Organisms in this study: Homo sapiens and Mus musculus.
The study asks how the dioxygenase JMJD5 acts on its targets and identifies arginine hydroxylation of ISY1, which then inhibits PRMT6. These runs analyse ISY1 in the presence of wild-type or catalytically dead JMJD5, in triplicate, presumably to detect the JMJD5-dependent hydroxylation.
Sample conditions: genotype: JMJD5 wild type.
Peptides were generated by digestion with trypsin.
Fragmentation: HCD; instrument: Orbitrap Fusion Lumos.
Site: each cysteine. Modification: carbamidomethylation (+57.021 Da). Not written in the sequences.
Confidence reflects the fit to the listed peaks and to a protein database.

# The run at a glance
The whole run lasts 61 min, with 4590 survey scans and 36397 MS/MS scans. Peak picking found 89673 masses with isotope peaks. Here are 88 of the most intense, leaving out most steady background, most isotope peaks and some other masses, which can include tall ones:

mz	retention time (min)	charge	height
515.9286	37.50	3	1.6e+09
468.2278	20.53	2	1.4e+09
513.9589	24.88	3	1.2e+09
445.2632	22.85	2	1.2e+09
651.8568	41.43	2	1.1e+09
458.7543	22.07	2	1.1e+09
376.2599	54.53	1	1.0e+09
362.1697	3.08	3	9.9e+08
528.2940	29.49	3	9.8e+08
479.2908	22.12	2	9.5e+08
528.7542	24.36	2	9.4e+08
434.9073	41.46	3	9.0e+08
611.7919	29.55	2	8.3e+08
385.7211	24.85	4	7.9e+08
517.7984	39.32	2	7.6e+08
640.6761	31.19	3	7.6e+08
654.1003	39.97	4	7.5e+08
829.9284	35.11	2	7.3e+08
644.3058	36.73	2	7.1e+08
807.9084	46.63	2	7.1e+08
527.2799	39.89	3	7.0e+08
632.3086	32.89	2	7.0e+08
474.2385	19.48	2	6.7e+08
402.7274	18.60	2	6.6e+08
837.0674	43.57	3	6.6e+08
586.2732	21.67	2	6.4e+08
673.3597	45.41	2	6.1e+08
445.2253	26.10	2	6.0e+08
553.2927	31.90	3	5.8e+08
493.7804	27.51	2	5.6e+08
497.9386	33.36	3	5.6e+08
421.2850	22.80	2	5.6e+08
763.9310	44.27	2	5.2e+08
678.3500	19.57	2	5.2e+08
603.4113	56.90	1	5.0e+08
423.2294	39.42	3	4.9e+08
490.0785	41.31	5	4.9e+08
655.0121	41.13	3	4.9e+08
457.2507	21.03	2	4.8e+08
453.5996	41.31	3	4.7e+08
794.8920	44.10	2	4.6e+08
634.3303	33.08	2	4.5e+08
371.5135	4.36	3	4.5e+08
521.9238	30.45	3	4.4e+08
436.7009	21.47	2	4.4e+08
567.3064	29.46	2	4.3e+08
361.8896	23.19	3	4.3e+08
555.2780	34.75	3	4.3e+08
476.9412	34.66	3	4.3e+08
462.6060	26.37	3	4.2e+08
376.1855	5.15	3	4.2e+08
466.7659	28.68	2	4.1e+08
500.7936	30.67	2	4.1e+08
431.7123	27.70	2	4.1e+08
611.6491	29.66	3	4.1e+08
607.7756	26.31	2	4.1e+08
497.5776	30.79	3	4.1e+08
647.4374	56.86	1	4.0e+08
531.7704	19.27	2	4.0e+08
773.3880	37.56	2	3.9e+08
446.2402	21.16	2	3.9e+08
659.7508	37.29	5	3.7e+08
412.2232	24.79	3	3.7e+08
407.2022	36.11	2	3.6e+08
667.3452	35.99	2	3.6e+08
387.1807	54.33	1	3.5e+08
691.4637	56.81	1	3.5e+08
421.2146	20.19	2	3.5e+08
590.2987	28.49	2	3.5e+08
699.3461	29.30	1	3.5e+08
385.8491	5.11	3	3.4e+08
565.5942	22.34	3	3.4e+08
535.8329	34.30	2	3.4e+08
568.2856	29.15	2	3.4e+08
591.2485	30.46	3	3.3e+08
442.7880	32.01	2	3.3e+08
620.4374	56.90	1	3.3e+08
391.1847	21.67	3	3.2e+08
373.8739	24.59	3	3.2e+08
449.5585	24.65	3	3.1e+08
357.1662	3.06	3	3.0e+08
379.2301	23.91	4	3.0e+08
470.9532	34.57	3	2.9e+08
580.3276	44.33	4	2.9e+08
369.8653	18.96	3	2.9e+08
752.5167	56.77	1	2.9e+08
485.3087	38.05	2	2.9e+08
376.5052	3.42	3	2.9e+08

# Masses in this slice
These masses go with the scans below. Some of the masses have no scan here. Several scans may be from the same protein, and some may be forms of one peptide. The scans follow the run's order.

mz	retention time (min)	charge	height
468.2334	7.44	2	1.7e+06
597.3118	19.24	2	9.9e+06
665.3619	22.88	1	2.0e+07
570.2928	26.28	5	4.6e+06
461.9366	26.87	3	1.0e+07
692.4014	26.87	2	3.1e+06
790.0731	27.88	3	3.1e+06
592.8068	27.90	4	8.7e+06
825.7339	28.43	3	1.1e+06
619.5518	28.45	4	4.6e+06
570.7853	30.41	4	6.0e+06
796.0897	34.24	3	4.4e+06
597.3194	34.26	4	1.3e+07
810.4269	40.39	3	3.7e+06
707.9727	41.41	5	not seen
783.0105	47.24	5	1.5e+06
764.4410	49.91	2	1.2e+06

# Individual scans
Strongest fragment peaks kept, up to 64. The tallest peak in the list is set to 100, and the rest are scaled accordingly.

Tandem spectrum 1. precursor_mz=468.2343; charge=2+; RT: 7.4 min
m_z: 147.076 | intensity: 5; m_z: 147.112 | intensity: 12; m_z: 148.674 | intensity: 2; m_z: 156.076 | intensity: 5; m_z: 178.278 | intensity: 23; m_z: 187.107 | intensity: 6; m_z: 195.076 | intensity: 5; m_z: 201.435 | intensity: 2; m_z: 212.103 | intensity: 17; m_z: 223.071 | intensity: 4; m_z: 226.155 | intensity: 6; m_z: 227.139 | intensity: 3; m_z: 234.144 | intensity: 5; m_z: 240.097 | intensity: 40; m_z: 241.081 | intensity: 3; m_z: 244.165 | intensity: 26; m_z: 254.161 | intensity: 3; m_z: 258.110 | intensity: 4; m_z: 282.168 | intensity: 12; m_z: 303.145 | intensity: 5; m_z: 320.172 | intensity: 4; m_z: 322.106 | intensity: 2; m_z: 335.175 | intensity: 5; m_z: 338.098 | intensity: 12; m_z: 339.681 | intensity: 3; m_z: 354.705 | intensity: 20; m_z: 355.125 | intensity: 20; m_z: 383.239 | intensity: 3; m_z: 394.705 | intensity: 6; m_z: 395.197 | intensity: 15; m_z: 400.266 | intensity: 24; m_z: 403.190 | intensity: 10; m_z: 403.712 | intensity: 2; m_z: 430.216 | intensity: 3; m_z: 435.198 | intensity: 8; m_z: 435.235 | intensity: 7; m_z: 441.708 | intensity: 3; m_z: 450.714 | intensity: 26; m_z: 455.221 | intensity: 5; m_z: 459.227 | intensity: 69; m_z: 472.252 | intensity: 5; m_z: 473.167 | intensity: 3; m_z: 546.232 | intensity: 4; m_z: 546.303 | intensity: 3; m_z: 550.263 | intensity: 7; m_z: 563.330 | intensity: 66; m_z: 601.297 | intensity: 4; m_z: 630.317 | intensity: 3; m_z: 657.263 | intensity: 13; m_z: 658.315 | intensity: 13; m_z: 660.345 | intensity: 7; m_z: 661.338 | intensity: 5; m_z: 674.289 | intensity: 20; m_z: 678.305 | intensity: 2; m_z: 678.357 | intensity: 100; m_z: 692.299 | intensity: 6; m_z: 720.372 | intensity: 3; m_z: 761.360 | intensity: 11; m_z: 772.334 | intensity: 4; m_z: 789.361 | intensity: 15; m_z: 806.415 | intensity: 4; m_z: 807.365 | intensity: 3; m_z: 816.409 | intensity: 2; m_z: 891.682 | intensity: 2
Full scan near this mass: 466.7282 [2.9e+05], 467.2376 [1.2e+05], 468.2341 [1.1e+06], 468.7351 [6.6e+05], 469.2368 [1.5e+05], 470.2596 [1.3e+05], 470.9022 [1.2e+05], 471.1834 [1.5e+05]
Matched peaks: {"y1 +K": 147.112, "y2 +P": 244.165, "y3 +R": 400.266, "y4 +Y": 563.330, "y4++": 282.168, "y5 +D": 678.357, "y5++": 339.681, "y6 +Q": 806.415, "y6++": 403.712, "b2 +EQ": 258.110, "b5 +DYR": 692.299, "y2-H2O": 226.155, "y2-NH3": 227.139, "y3-NH3": 383.239, "y4-NH3": 546.303, "y5-H2O": 660.345, "y6-H2O++": 394.705, "y6-NH3++": 395.197, "b2-H2O": 240.097, "b2-NH3": 241.081, "b3-H2O": 355.125, "b5-H2O": 674.289, "p-H2O++": 459.227, "int RP": 254.161, "int YR": 320.172, "int DYR": 435.198}
Shortlist:
  EQDYRPK (very strong, 99%)

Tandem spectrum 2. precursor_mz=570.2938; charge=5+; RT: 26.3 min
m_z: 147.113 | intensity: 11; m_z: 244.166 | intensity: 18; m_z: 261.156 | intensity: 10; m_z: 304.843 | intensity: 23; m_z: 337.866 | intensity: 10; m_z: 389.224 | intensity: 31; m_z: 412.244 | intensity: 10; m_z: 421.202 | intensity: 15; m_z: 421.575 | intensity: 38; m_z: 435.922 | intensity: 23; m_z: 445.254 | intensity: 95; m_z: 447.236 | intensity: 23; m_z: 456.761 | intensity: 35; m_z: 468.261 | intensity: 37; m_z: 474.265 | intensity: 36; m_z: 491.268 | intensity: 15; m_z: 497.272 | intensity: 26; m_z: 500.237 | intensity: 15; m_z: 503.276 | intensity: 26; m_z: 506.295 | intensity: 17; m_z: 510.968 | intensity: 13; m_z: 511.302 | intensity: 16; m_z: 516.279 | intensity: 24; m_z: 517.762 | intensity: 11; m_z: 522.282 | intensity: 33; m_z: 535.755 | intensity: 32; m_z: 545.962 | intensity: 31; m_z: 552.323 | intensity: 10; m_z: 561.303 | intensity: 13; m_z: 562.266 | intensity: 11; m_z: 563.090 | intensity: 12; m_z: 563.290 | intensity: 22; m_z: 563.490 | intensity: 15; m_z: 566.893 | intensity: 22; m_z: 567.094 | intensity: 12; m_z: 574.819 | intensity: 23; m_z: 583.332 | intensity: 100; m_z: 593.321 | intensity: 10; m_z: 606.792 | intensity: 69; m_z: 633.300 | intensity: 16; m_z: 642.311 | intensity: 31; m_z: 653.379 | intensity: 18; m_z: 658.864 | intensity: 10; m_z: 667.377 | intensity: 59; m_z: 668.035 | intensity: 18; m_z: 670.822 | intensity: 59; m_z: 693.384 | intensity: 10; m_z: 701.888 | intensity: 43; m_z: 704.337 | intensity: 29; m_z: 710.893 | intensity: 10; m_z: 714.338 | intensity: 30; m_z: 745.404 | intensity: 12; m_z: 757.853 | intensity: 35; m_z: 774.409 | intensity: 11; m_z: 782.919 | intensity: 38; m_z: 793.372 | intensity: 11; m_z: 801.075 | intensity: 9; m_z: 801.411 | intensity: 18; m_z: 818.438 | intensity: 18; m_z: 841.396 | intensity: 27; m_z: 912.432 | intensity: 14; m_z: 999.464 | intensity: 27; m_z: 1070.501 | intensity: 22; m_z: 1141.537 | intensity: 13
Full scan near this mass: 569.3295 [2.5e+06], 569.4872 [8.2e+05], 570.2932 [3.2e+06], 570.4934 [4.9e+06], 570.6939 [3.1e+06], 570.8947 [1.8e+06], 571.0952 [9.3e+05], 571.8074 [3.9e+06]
Matched peaks: {"y1 +K": 147.113, "y2 +N": 261.156, "y3 +W": 447.236, "y4 +D": 562.266, "y5 +A": 633.300, "y6 +A": 704.337, "y7 +H": 841.396, "y7++": 421.202, "y8 +A": 912.432, "y9 +S": 999.464, "y9++": 500.237, "y10 +A": 1070.501, "y10++": 535.755, "y11 +A": 1141.537, "y12++ +A": 606.792, "y13++ +A": 642.311, "y14++ +G": 670.822, "y15++ +S": 714.338, "y16++ +S": 757.853, "y17++ +A": 793.372, "b7++": 456.761, "b7+++": 304.843, "b8++ +V": 506.295, "b8+++": 337.866, "b10++ +PG": 583.332, "b10+++": 389.224, "b11+++ +P": 421.575, "b12++ +A": 667.377, "b12+++": 445.254, "b13++ +S": 710.893, "b13+++": 474.265, "b14+++ +S": 503.276, "b15++ +G": 782.919, "b15+++": 522.282, "b16++ +A": 818.438, "b16+++": 545.962, "b18+++ +AA": 593.321, "b25+++": 801.075, "b10-NH3++": 574.819, "b12-NH3++": 658.864, "b13-H2O++": 701.888, "b14-H2O++": 745.404, "b15-NH3++": 774.409, "p-NH3^5": 566.893, "p-NH3^5 M+1": 567.094, "b25+++ M+1": 801.411}
Shortlist:
  SRLRRQDVPGPASSGAAAASAHAADWNK (very strong, 99%)

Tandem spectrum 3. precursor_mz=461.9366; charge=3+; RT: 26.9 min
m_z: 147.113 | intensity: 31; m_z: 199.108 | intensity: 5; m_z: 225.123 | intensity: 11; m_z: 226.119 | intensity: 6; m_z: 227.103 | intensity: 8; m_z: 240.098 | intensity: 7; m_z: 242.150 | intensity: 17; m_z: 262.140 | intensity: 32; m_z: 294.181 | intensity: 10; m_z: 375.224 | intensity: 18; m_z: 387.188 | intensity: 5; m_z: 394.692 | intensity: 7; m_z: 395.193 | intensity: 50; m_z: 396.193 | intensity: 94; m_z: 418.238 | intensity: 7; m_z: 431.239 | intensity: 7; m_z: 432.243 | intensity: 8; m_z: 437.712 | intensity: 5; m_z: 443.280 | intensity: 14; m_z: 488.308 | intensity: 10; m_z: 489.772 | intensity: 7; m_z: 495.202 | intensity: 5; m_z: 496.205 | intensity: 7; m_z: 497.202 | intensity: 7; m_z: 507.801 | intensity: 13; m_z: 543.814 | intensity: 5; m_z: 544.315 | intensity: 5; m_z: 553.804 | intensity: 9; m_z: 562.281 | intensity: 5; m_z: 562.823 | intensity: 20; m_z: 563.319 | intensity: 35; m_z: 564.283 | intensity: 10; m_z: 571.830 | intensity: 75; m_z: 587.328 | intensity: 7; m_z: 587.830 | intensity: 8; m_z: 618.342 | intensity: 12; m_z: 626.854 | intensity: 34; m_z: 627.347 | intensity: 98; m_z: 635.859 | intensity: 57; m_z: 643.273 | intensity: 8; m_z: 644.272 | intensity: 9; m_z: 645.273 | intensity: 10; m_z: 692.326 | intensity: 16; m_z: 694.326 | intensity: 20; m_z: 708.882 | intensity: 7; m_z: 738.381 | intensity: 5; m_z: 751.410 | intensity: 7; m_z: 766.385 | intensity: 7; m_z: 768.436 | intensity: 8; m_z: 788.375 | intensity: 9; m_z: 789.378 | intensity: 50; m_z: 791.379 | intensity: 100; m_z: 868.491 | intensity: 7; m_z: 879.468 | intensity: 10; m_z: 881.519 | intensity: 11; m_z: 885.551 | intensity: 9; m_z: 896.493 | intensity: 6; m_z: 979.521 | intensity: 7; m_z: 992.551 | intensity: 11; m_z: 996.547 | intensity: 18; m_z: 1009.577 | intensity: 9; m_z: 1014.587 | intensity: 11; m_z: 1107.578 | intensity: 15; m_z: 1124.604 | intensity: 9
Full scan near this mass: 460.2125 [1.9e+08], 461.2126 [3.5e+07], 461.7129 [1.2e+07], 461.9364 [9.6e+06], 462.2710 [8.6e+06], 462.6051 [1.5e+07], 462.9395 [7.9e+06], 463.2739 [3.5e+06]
Matched peaks: {"y1 +K": 147.113, "y2 +D": 262.140, "y3 +L": 375.224, "y4 +L": 488.308, "y7 +QRI": 885.551, "y7++": 443.280, "y8 +E": 1014.587, "y8++": 507.801, "y9++ +Q": 571.830, "y10++ +Q": 635.859, "b2 +IQ": 242.150, "b7": 896.493, "b8 +L": 1009.577, "y9-H2O++": 562.823, "y9-NH3++": 563.319, "y10-H2O++": 626.854, "y10-NH3++": 627.347, "b2-NH3": 225.123, "b6-NH3": 766.385, "b7-NH3": 879.468, "b8-NH3": 992.551}
Shortlist:
  IQQEQRILLDK (very strong, 99%)

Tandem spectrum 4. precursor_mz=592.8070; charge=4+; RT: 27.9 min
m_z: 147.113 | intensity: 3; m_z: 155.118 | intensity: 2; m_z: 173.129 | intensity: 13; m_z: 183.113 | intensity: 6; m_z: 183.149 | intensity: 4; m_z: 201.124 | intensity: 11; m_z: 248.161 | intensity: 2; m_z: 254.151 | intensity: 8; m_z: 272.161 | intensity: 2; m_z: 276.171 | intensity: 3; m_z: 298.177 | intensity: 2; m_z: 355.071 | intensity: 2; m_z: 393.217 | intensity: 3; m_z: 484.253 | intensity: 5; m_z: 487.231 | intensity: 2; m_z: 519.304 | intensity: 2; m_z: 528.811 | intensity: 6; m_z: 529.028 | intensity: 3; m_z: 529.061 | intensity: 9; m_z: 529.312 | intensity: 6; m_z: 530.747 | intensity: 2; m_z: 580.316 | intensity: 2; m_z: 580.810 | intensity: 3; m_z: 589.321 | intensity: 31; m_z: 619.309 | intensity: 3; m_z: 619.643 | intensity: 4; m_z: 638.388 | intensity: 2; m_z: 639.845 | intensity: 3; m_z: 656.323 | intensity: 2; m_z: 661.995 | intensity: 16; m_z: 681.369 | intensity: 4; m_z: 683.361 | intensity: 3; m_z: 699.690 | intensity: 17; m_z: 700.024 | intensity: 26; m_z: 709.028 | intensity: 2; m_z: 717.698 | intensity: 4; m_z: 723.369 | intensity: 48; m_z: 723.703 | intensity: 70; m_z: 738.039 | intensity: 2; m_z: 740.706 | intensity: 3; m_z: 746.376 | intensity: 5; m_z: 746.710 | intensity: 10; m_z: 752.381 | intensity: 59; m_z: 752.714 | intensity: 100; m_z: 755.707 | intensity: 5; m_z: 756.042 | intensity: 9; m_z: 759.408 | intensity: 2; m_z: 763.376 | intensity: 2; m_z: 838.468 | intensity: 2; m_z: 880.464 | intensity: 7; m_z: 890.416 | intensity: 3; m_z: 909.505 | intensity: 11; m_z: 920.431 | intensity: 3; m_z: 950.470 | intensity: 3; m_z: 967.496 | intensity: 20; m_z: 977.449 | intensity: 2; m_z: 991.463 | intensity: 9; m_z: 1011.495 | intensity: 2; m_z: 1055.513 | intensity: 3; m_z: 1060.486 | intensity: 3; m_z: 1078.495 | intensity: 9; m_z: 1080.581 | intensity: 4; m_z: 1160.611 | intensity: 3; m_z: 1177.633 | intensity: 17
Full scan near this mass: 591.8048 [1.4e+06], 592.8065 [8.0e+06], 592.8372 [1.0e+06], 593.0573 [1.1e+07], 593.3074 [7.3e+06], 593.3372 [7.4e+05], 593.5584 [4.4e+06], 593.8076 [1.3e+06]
Matched peaks: {"y1 +K": 147.113, "y2 +T": 248.161, "y5 +NRY": 681.369, "y7 +QA": 880.464, "y8 +S": 967.496, "y8++": 484.253, "y9 +L": 1080.581, "y10 +P": 1177.633, "y10++": 589.321, "y10+++": 393.217, "y11++ +T": 639.845, "y12++ +S": 683.361, "y13++ +C": 763.376, "y16+++ +RSS": 619.309, "y17+++ +Q": 661.995, "y18+++ +L": 699.690, "y19+++ +A": 723.369, "y20+++ +S": 752.381, "b2 +LS": 201.124, "b3 +A": 272.161, "y8-NH3": 950.470, "y10-NH3": 1160.611, "y10-H2O++": 580.316, "y10-NH3++": 580.810, "b2-H2O": 183.113, "b3-H2O": 254.151, "a2": 173.129, "int PLS": 298.177, "y16+++ M+1": 619.643, "y18+++ M+1": 700.024, "y19+++ M+1": 723.703, "y20+++ M+1": 752.714}
Shortlist:
  LSALQRSSCSTPLSQANRYTK (very strong, 99%)

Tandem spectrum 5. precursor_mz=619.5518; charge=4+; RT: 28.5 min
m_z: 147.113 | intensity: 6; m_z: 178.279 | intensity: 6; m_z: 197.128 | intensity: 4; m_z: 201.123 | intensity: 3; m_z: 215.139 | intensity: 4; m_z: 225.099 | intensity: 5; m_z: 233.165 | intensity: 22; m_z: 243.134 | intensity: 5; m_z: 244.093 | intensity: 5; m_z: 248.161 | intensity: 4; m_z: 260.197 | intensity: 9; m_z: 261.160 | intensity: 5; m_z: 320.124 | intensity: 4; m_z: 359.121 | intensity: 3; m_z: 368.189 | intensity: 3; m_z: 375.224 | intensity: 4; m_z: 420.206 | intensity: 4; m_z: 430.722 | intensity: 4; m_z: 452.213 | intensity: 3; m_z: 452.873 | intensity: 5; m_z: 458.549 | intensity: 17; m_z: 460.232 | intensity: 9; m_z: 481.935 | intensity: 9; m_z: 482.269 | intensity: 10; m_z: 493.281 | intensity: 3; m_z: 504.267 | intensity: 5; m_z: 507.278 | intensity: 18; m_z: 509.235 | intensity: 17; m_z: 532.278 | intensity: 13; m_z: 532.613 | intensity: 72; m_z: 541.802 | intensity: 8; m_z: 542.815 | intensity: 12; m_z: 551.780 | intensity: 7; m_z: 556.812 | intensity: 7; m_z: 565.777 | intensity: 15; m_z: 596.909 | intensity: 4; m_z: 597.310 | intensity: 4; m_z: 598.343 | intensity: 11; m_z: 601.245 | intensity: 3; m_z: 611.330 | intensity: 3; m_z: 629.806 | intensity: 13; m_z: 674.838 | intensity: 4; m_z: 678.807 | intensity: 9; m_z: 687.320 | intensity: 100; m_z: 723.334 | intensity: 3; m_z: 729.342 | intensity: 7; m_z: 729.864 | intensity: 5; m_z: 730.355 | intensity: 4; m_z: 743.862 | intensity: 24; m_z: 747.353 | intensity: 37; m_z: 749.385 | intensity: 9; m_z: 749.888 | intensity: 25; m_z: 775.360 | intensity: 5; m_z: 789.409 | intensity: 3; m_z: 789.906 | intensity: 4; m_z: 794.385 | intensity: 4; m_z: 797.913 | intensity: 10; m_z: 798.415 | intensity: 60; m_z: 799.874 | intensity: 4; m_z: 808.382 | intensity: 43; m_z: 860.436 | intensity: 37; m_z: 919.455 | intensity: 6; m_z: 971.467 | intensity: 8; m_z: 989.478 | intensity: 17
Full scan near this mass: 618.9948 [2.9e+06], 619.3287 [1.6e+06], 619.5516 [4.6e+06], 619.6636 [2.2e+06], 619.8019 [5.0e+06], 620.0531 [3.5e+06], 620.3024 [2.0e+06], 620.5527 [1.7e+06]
Matched peaks: {"y1 +K": 147.113, "y2 +L": 260.197, "y3 +D": 375.224, "y4 +E": 504.267, "y6 +EN": 747.353, "y7 +I": 860.436, "y7++": 430.722, "y8 +E": 989.478, "y9++ +L": 551.780, "y12++ +IQD": 729.864, "y15++ +HQN": 919.455, "b2 +SH": 225.099, "b6": 775.360, "b7++ +Q": 452.213, "b8++ +N": 509.235, "b9++ +I": 565.777, "b10++ +Q": 629.806, "b10+++": 420.206, "b11++ +D": 687.320, "b11+++": 458.549, "b12++ +L": 743.862, "b13++ +E": 808.382, "y6-H2O": 729.342, "y8-H2O": 971.467, "b11-NH3++": 678.807, "b13-NH3++": 799.874, "int LE-CO": 215.139, "int LE": 243.134, "int QD": 244.093, "int NED": 359.121}
Shortlist:
  SHQREHQNIQDLEIENEDLK (very strong, 99%)

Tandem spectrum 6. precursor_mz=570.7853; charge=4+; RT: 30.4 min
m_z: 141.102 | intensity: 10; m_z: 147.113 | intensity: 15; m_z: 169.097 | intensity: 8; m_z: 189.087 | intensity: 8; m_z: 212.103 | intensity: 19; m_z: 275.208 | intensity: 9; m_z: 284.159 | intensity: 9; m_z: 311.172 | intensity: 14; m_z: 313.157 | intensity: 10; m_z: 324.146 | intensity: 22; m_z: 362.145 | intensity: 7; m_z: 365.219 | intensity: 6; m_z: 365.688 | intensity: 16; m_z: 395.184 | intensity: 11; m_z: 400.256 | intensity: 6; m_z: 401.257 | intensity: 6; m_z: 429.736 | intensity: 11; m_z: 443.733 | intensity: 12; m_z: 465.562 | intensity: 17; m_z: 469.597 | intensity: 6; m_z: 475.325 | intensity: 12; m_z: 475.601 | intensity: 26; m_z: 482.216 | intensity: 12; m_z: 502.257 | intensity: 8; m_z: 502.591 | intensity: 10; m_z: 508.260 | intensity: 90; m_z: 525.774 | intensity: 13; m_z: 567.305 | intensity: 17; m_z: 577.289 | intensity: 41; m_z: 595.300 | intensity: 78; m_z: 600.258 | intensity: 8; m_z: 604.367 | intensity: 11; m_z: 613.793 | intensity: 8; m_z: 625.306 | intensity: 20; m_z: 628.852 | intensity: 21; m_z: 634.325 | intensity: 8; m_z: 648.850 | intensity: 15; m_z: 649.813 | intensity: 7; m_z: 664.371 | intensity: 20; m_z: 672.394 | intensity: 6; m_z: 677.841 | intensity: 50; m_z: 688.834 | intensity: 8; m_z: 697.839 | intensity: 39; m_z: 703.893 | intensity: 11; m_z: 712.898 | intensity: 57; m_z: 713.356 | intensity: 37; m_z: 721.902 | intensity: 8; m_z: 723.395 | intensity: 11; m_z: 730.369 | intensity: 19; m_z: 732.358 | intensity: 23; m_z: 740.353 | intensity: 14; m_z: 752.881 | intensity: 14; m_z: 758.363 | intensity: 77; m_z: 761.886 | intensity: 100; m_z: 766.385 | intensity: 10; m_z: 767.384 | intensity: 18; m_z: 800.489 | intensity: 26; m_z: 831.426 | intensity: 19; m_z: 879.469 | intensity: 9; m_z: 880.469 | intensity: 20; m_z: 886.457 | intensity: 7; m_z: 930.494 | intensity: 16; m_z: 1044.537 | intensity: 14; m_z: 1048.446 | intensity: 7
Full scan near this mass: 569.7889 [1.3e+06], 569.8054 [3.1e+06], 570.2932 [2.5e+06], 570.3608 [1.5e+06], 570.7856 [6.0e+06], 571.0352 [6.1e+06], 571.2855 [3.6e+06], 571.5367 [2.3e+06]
Matched peaks: {"y1 +K": 147.113, "y2 +K": 275.208, "y4 +SL": 475.325, "y5 +E": 604.367, "y7 +PV": 800.489, "y11++": 634.325, "y12++ +S": 677.841, "y13++ +A": 713.356, "y14++ +P": 761.886, "y14+++": 508.260, "b2 +WH": 324.146, "b3 +A": 395.184, "b4 +S": 482.216, "b5 +L": 595.300, "b6 +Y": 758.363, "y12-H3PO4++": 628.852, "y13-H3PO4++": 664.371, "y14-H3PO4++": 712.898, "y14-H2O++": 752.881, "b3-H2O++": 189.087, "b5-H2O": 577.289, "b6-H2O": 740.353, "a5": 567.305, "a6": 730.369, "int PA-CO": 141.102, "int PA": 169.097}
Shortlist:
  WHASLYPASGRSS[Phospho]PVESLKK (moderate, 80%)
  WHASLYPASGRS[Phospho]SPVESLKK (very weak, 20%)
Same sequence; the site is what is uncertain.

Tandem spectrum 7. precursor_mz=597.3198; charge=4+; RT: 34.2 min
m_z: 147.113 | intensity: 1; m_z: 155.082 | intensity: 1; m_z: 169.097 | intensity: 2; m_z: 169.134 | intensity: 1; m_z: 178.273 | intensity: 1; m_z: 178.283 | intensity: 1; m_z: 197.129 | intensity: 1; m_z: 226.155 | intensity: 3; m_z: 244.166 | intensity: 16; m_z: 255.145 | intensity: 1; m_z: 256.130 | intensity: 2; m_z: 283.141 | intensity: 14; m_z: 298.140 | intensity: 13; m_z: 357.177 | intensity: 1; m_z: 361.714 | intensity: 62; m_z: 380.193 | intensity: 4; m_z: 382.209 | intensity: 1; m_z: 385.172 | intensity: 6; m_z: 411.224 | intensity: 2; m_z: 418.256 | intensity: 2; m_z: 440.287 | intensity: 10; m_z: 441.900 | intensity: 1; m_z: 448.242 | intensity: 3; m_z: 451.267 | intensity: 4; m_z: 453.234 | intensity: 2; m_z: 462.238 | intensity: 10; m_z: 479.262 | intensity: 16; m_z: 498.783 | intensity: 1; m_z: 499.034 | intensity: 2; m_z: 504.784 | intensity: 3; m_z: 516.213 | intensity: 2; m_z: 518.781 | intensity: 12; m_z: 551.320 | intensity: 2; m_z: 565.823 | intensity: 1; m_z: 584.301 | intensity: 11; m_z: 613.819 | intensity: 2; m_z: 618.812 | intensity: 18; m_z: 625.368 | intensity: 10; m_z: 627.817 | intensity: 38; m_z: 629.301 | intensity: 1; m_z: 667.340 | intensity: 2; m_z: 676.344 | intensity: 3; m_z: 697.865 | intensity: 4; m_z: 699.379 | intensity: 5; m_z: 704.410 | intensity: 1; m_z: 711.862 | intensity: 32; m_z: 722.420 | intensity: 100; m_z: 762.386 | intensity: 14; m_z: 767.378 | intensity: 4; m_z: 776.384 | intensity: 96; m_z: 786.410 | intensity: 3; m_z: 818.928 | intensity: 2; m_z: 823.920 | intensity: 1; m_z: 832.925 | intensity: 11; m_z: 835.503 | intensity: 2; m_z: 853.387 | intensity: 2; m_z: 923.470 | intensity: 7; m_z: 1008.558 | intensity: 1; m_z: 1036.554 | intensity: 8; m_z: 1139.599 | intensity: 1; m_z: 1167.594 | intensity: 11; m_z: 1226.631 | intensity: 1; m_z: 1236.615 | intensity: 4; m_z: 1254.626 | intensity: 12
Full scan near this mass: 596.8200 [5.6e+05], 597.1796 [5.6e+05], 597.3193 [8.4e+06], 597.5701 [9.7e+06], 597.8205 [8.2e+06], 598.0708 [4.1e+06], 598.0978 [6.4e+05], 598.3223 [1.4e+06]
Matched peaks: {"y1 +K": 147.113, "y2 +P": 244.166, "y4 +PV": 440.287, "y6 +GQ": 625.368, "y7 +P": 722.420, "y7++": 361.714, "y8 +I": 835.503, "y8++": 418.256, "b6": 699.379, "b7 +S": 786.410, "b8 +H": 923.470, "b8++": 462.238, "b9 +L": 1036.554, "b9++": 518.781, "b10 +M": 1167.594, "b10++": 584.301, "b11 +S": 1254.626, "b11++": 627.817, "b12++ +P": 676.344, "b13++ +A": 711.862, "b14++ +E": 776.384, "b15++ +I": 832.925, "y2-H2O": 226.155, "y5-NH3": 551.320, "b2-H2O": 169.097, "b8-H2O++": 453.234, "b11-H2O": 1236.615, "b11-H2O++": 618.812, "b12-H2O++": 667.340, "b14-H2O++": 767.378, "b15-H2O++": 823.920, "a9": 1008.558, "a10": 1139.599, "a11": 1226.631, "int PG": 155.082, "int PV-CO": 169.134, "int PV": 197.129, "int SPA": 256.130, "int PGQ": 283.141, "int PAE": 298.140, "int NLE": 357.177, "int PGQP": 380.193, "int GQPV": 382.209, "int SPAE": 385.172, "int PAEI": 411.224, "int PGQPV": 479.262}
Shortlist:
  VSRNLESHLMSPAEIPGQPVPK (very strong, 99%)

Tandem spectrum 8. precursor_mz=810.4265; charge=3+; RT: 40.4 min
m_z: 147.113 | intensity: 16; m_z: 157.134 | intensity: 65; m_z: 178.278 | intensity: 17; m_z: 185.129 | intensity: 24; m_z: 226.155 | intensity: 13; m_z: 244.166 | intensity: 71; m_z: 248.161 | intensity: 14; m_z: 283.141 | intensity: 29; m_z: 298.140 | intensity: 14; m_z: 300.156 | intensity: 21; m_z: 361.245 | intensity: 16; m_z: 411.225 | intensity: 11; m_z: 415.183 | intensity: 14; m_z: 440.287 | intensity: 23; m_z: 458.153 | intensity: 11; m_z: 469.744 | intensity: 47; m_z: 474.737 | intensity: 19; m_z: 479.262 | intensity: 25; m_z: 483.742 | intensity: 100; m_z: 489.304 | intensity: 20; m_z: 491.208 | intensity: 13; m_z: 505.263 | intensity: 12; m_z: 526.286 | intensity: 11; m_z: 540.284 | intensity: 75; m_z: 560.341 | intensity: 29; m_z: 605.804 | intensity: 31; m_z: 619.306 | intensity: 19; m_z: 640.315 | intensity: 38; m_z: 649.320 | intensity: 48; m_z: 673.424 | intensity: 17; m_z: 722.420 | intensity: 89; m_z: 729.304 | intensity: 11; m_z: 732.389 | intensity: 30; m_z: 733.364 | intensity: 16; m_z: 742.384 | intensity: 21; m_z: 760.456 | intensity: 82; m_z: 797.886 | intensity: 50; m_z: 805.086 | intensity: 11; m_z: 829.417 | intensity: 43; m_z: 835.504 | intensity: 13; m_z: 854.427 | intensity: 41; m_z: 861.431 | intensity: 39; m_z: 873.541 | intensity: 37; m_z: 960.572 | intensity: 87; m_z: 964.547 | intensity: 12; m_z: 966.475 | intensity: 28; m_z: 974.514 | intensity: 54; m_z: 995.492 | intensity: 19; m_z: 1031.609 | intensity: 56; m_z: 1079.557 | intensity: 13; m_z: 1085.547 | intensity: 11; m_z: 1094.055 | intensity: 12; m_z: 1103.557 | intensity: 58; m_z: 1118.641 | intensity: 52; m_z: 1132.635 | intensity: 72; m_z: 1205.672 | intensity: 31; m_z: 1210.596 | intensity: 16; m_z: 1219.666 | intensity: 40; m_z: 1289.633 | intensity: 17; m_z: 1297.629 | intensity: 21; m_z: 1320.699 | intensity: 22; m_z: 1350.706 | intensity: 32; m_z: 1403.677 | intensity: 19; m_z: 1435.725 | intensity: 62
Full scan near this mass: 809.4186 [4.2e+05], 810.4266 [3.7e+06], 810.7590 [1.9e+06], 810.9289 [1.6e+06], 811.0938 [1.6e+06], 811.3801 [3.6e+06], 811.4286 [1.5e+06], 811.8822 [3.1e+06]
Matched peaks: {"y1 +K": 147.113, "y2 +P": 244.166, "y4 +PV": 440.287, "y7 +PGQ": 722.420, "y8 +I": 835.504, "y9 +E": 964.547, "y11 +PA": 1132.635, "y12 +S": 1219.666, "y13 +M": 1350.706, "b6": 742.384, "b7 +S": 829.417, "b8 +H": 966.475, "b8++": 483.742, "b9 +L": 1079.557, "b9++": 540.284, "b10 +M": 1210.596, "b10++": 605.804, "b11 +S": 1297.629, "b11++": 649.320, "b13++ +PA": 733.364, "b14++ +E": 797.886, "b15++ +I": 854.427, "b18++ +PGQ": 995.492, "y2-H2O": 226.155, "b8-H2O++": 474.737, "b11-H2O++": 640.315, "int PGQ": 283.141, "int PAE": 298.140, "int PAEI": 411.225, "int PGQPV": 479.262}
Shortlist:
  [Carbamyl]-VSRNLESHLMSPAEIPGQPVPK (very weak, 35%)

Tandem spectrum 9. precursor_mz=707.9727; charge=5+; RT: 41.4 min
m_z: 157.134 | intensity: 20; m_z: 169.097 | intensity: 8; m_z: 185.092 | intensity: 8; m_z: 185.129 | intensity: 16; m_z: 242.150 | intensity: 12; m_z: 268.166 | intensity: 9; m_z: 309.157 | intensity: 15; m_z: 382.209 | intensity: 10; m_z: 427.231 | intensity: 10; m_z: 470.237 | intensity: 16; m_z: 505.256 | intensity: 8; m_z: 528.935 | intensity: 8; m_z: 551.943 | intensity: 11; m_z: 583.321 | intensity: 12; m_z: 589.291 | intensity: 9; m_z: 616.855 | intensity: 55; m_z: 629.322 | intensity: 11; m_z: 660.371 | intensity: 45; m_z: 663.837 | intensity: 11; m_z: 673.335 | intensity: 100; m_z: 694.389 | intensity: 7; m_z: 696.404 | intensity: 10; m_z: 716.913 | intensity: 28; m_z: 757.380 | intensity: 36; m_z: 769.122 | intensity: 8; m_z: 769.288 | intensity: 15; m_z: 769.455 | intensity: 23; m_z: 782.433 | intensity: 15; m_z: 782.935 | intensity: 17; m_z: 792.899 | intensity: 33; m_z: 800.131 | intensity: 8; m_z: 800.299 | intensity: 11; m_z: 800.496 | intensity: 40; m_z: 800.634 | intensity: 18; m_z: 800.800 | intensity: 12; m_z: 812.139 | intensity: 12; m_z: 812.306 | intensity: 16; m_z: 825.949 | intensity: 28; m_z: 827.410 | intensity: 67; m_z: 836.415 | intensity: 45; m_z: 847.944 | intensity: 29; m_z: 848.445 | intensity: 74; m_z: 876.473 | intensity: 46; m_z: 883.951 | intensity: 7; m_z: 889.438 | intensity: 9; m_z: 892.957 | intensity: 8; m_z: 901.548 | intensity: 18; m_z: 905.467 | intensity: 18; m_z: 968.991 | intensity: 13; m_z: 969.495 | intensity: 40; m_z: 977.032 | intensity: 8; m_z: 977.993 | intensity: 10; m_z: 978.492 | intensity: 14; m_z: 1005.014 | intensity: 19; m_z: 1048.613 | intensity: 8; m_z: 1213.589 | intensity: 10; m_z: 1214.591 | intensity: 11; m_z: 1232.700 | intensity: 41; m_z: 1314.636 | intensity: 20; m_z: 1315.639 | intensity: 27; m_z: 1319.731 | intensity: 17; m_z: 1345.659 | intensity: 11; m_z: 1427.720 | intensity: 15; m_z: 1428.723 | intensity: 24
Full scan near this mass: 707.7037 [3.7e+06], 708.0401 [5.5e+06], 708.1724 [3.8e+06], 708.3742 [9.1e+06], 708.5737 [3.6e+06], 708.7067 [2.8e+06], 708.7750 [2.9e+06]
Matched peaks: {"y7": 800.496, "y8 +T": 901.548, "y9 +F": 1048.613, "y11 +PS": 1232.700, "y11++": 616.855, "y12 +S": 1319.731, "y12++": 660.371, "y13++ +L": 716.913, "y14++ +M": 782.433, "y15++ +S": 825.949, "y16++ +T": 876.473, "b2 +SP": 185.092, "b12++": 589.291, "b14 +PA": 1345.659, "b14++": 673.335, "b16++ +PA": 757.380, "b16+++": 505.256, "b17++ +A": 792.899, "b17+++": 528.935, "b18++ +S": 836.415, "b19++ +I": 892.957, "b20+++ +T": 629.322, "b18-H2O++": 827.410, "b19-H2O++": 883.951, "b21-H2O++": 977.993, "b21-NH3++": 978.492, "int PA": 169.097, "int APV": 268.166, "y14++ M+1": 782.935}
Shortlist:
  SPAPVHRGNSSSPAPAASITSMLSPSFTPTSVIRK (strong, 90%)

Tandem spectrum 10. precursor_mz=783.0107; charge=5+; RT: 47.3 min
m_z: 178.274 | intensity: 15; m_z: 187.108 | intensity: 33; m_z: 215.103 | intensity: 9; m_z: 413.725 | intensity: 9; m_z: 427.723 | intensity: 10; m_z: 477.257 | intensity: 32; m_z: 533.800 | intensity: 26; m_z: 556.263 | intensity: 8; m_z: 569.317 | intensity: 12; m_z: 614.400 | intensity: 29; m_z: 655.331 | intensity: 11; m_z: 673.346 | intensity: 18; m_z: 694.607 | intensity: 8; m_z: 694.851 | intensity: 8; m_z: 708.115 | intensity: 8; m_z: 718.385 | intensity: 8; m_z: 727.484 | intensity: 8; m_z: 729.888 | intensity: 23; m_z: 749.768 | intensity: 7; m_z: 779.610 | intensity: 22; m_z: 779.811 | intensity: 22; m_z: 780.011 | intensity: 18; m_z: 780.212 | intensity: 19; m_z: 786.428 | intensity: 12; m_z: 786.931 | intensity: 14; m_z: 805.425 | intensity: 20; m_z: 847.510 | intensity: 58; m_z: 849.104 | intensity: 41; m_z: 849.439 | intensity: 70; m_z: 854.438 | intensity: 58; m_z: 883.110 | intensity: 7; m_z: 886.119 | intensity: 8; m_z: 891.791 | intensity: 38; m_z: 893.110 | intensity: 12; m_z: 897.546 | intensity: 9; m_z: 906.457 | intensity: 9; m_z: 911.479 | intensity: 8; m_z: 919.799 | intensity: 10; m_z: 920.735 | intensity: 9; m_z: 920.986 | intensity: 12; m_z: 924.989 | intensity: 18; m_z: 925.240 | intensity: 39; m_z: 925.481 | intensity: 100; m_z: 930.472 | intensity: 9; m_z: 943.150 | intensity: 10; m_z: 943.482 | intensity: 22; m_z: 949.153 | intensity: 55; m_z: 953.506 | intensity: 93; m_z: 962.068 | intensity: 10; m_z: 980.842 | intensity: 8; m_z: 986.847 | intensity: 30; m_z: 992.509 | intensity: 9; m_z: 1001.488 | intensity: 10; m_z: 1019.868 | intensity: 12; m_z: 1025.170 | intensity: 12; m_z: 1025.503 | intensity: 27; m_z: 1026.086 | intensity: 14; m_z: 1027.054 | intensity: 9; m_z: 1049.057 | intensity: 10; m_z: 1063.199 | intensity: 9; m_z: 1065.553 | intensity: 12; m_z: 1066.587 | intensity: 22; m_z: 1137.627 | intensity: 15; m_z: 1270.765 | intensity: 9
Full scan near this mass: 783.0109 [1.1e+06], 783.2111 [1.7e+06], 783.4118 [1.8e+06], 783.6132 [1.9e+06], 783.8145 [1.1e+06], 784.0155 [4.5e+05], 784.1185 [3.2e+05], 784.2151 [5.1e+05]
Matched peaks: {"y6": 718.385, "y12++": 673.346, "y13++ +L": 729.888, "y14++ +L": 786.428, "y16++ +CQ": 930.472, "y21+++": 805.425, "y22+++ +M": 849.104, "y23+++ +Q": 891.791, "y24+++ +T": 925.481, "y25+++ +A": 949.153, "y26+++ +L": 986.847, "y27+++ +V": 1019.868, "b2 +DV": 215.103, "b8": 854.438, "b8++": 427.723, "b9 +V": 953.506, "b9++": 477.257, "b10 +L": 1066.587, "b10++": 533.800, "b11 +A": 1137.627, "b11++": 569.317, "a2": 187.108, "p-NH3^5": 779.610, "p-NH3^5 M+1": 779.811, "p-NH3^5 M+2": 780.011, "p-NH3^5 M+3": 780.212, "y14++ M+1": 786.931, "y22+++ M+1": 849.439}
Shortlist:
  DVDGRTPLVLATQMSRPTICQLLIDRGADVNSRDK (strong, 90%)

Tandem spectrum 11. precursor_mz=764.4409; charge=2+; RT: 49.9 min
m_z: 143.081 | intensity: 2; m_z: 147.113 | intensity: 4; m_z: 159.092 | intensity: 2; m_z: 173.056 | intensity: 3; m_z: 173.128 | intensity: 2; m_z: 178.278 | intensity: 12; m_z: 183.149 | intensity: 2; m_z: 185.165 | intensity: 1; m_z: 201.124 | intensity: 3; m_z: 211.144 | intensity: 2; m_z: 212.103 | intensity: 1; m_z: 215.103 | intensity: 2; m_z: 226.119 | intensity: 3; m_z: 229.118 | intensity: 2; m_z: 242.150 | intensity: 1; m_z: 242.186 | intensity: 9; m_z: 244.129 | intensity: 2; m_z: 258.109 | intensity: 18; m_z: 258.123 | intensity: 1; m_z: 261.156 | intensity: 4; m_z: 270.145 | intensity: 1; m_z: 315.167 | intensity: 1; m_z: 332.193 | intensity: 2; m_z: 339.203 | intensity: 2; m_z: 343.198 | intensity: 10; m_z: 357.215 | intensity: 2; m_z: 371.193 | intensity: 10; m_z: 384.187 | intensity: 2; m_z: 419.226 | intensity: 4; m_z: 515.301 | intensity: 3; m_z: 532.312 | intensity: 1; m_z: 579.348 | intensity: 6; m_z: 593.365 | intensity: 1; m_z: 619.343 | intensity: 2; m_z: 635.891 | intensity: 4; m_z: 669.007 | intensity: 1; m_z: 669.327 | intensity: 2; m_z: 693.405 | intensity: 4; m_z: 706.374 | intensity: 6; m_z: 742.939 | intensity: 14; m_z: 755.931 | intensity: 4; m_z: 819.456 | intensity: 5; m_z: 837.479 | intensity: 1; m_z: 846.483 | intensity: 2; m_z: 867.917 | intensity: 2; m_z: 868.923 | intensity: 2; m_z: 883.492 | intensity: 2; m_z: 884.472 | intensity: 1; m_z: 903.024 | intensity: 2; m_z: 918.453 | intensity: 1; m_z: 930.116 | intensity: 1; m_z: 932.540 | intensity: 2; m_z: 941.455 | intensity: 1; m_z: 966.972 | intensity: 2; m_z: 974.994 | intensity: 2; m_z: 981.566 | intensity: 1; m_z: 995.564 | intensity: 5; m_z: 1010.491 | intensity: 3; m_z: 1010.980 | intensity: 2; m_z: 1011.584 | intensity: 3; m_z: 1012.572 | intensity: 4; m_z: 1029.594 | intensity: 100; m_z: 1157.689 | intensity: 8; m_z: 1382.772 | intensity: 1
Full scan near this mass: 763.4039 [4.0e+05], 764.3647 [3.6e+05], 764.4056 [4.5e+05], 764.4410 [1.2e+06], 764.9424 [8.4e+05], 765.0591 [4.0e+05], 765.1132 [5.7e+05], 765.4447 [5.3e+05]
Matched peaks: {"y1 +K": 147.113, "y2 +N": 261.156, "y3 +A": 332.193, "y4 +S": 419.226, "y5 +L": 532.312, "y6 +S": 619.343, "y7 +S": 706.374, "y8 +L": 819.456, "y9 +L": 932.540, "y10 +P": 1029.594, "y10++": 515.301, "y11 +K": 1157.689, "y11++": 579.348, "y12++ +L": 635.891, "y13++ +D": 693.405, "b1 +[Carbamyl]-V": 143.081, "b2 +D": 258.109, "b3 +L": 371.193, "y2-NH3": 244.129, "y3-NH3": 315.167, "y10-H2O": 1011.584, "y10-NH3": 1012.572, "a3": 343.198, "p-NH3++": 755.931, "int LS-CO": 173.128, "int PL-CO": 183.149, "int LS": 201.124, "int PL": 211.144, "int DL": 229.118, "int LK": 242.186, "int DLK": 357.215}
Shortlist:
  [Carbamyl]-VDLKPLLSSLSANK (strong, 90%)

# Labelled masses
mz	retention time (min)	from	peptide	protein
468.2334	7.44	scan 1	EQDYRPK	EIF4ENIF1
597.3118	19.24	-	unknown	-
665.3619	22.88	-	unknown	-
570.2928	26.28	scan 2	SRLRRQDVPGPASSGAAAASAHAADWNK	UACA
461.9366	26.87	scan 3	IQQEQRILLDK	UACA
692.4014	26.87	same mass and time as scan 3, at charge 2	IQQEQRILLDK	UACA
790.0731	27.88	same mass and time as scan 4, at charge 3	LSALQRSSCSTPLSQANRYTK	EIF4ENIF1
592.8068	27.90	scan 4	LSALQRSSCSTPLSQANRYTK	EIF4ENIF1
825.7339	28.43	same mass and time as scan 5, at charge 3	SHQREHQNIQDLEIENEDLK	UACA
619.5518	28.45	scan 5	SHQREHQNIQDLEIENEDLK	UACA
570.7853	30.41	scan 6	WHASLYPASGRSS[Phospho]PVESLKK (site uncertain)	EIF4ENIF1
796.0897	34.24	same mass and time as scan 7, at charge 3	VSRNLESHLMSPAEIPGQPVPK	EIF4ENIF1
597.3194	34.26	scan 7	VSRNLESHLMSPAEIPGQPVPK	EIF4ENIF1
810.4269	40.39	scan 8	[Carbamyl]-VSRNLESHLMSPAEIPGQPVPK (only a guess)	EIF4ENIF1, if the peptide is right
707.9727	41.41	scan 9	SPAPVHRGNSSSPAPAASITSMLSPSFTPTSVIRK	EIF4ENIF1
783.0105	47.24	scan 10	DVDGRTPLVLATQMSRPTICQLLIDRGADVNSRDK	UACA
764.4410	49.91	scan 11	[Carbamyl]-VDLKPLLSSLSANK	EIF4ENIF1

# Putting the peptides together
- Scans 1, 4, 6, 7, 9 and 11: 6 peptides of Eukaryotic translation initiation factor 4E transporter (EIF4ENIF1, Q9NRA8). These scans cover residues 66-85, 407-420, 503-524, 670-704 and 759-786 of its 985 residues. Scan 8 may belong here too.
- Scans 2, 3, 5 and 10: 4 peptides of Uveal autoantigen with coiled-coil domains and ankyrin repeats (UACA, Q9BZF9). These scans cover residues 6-33, 164-198, 288-307 and 313-323 of its 1416 residues.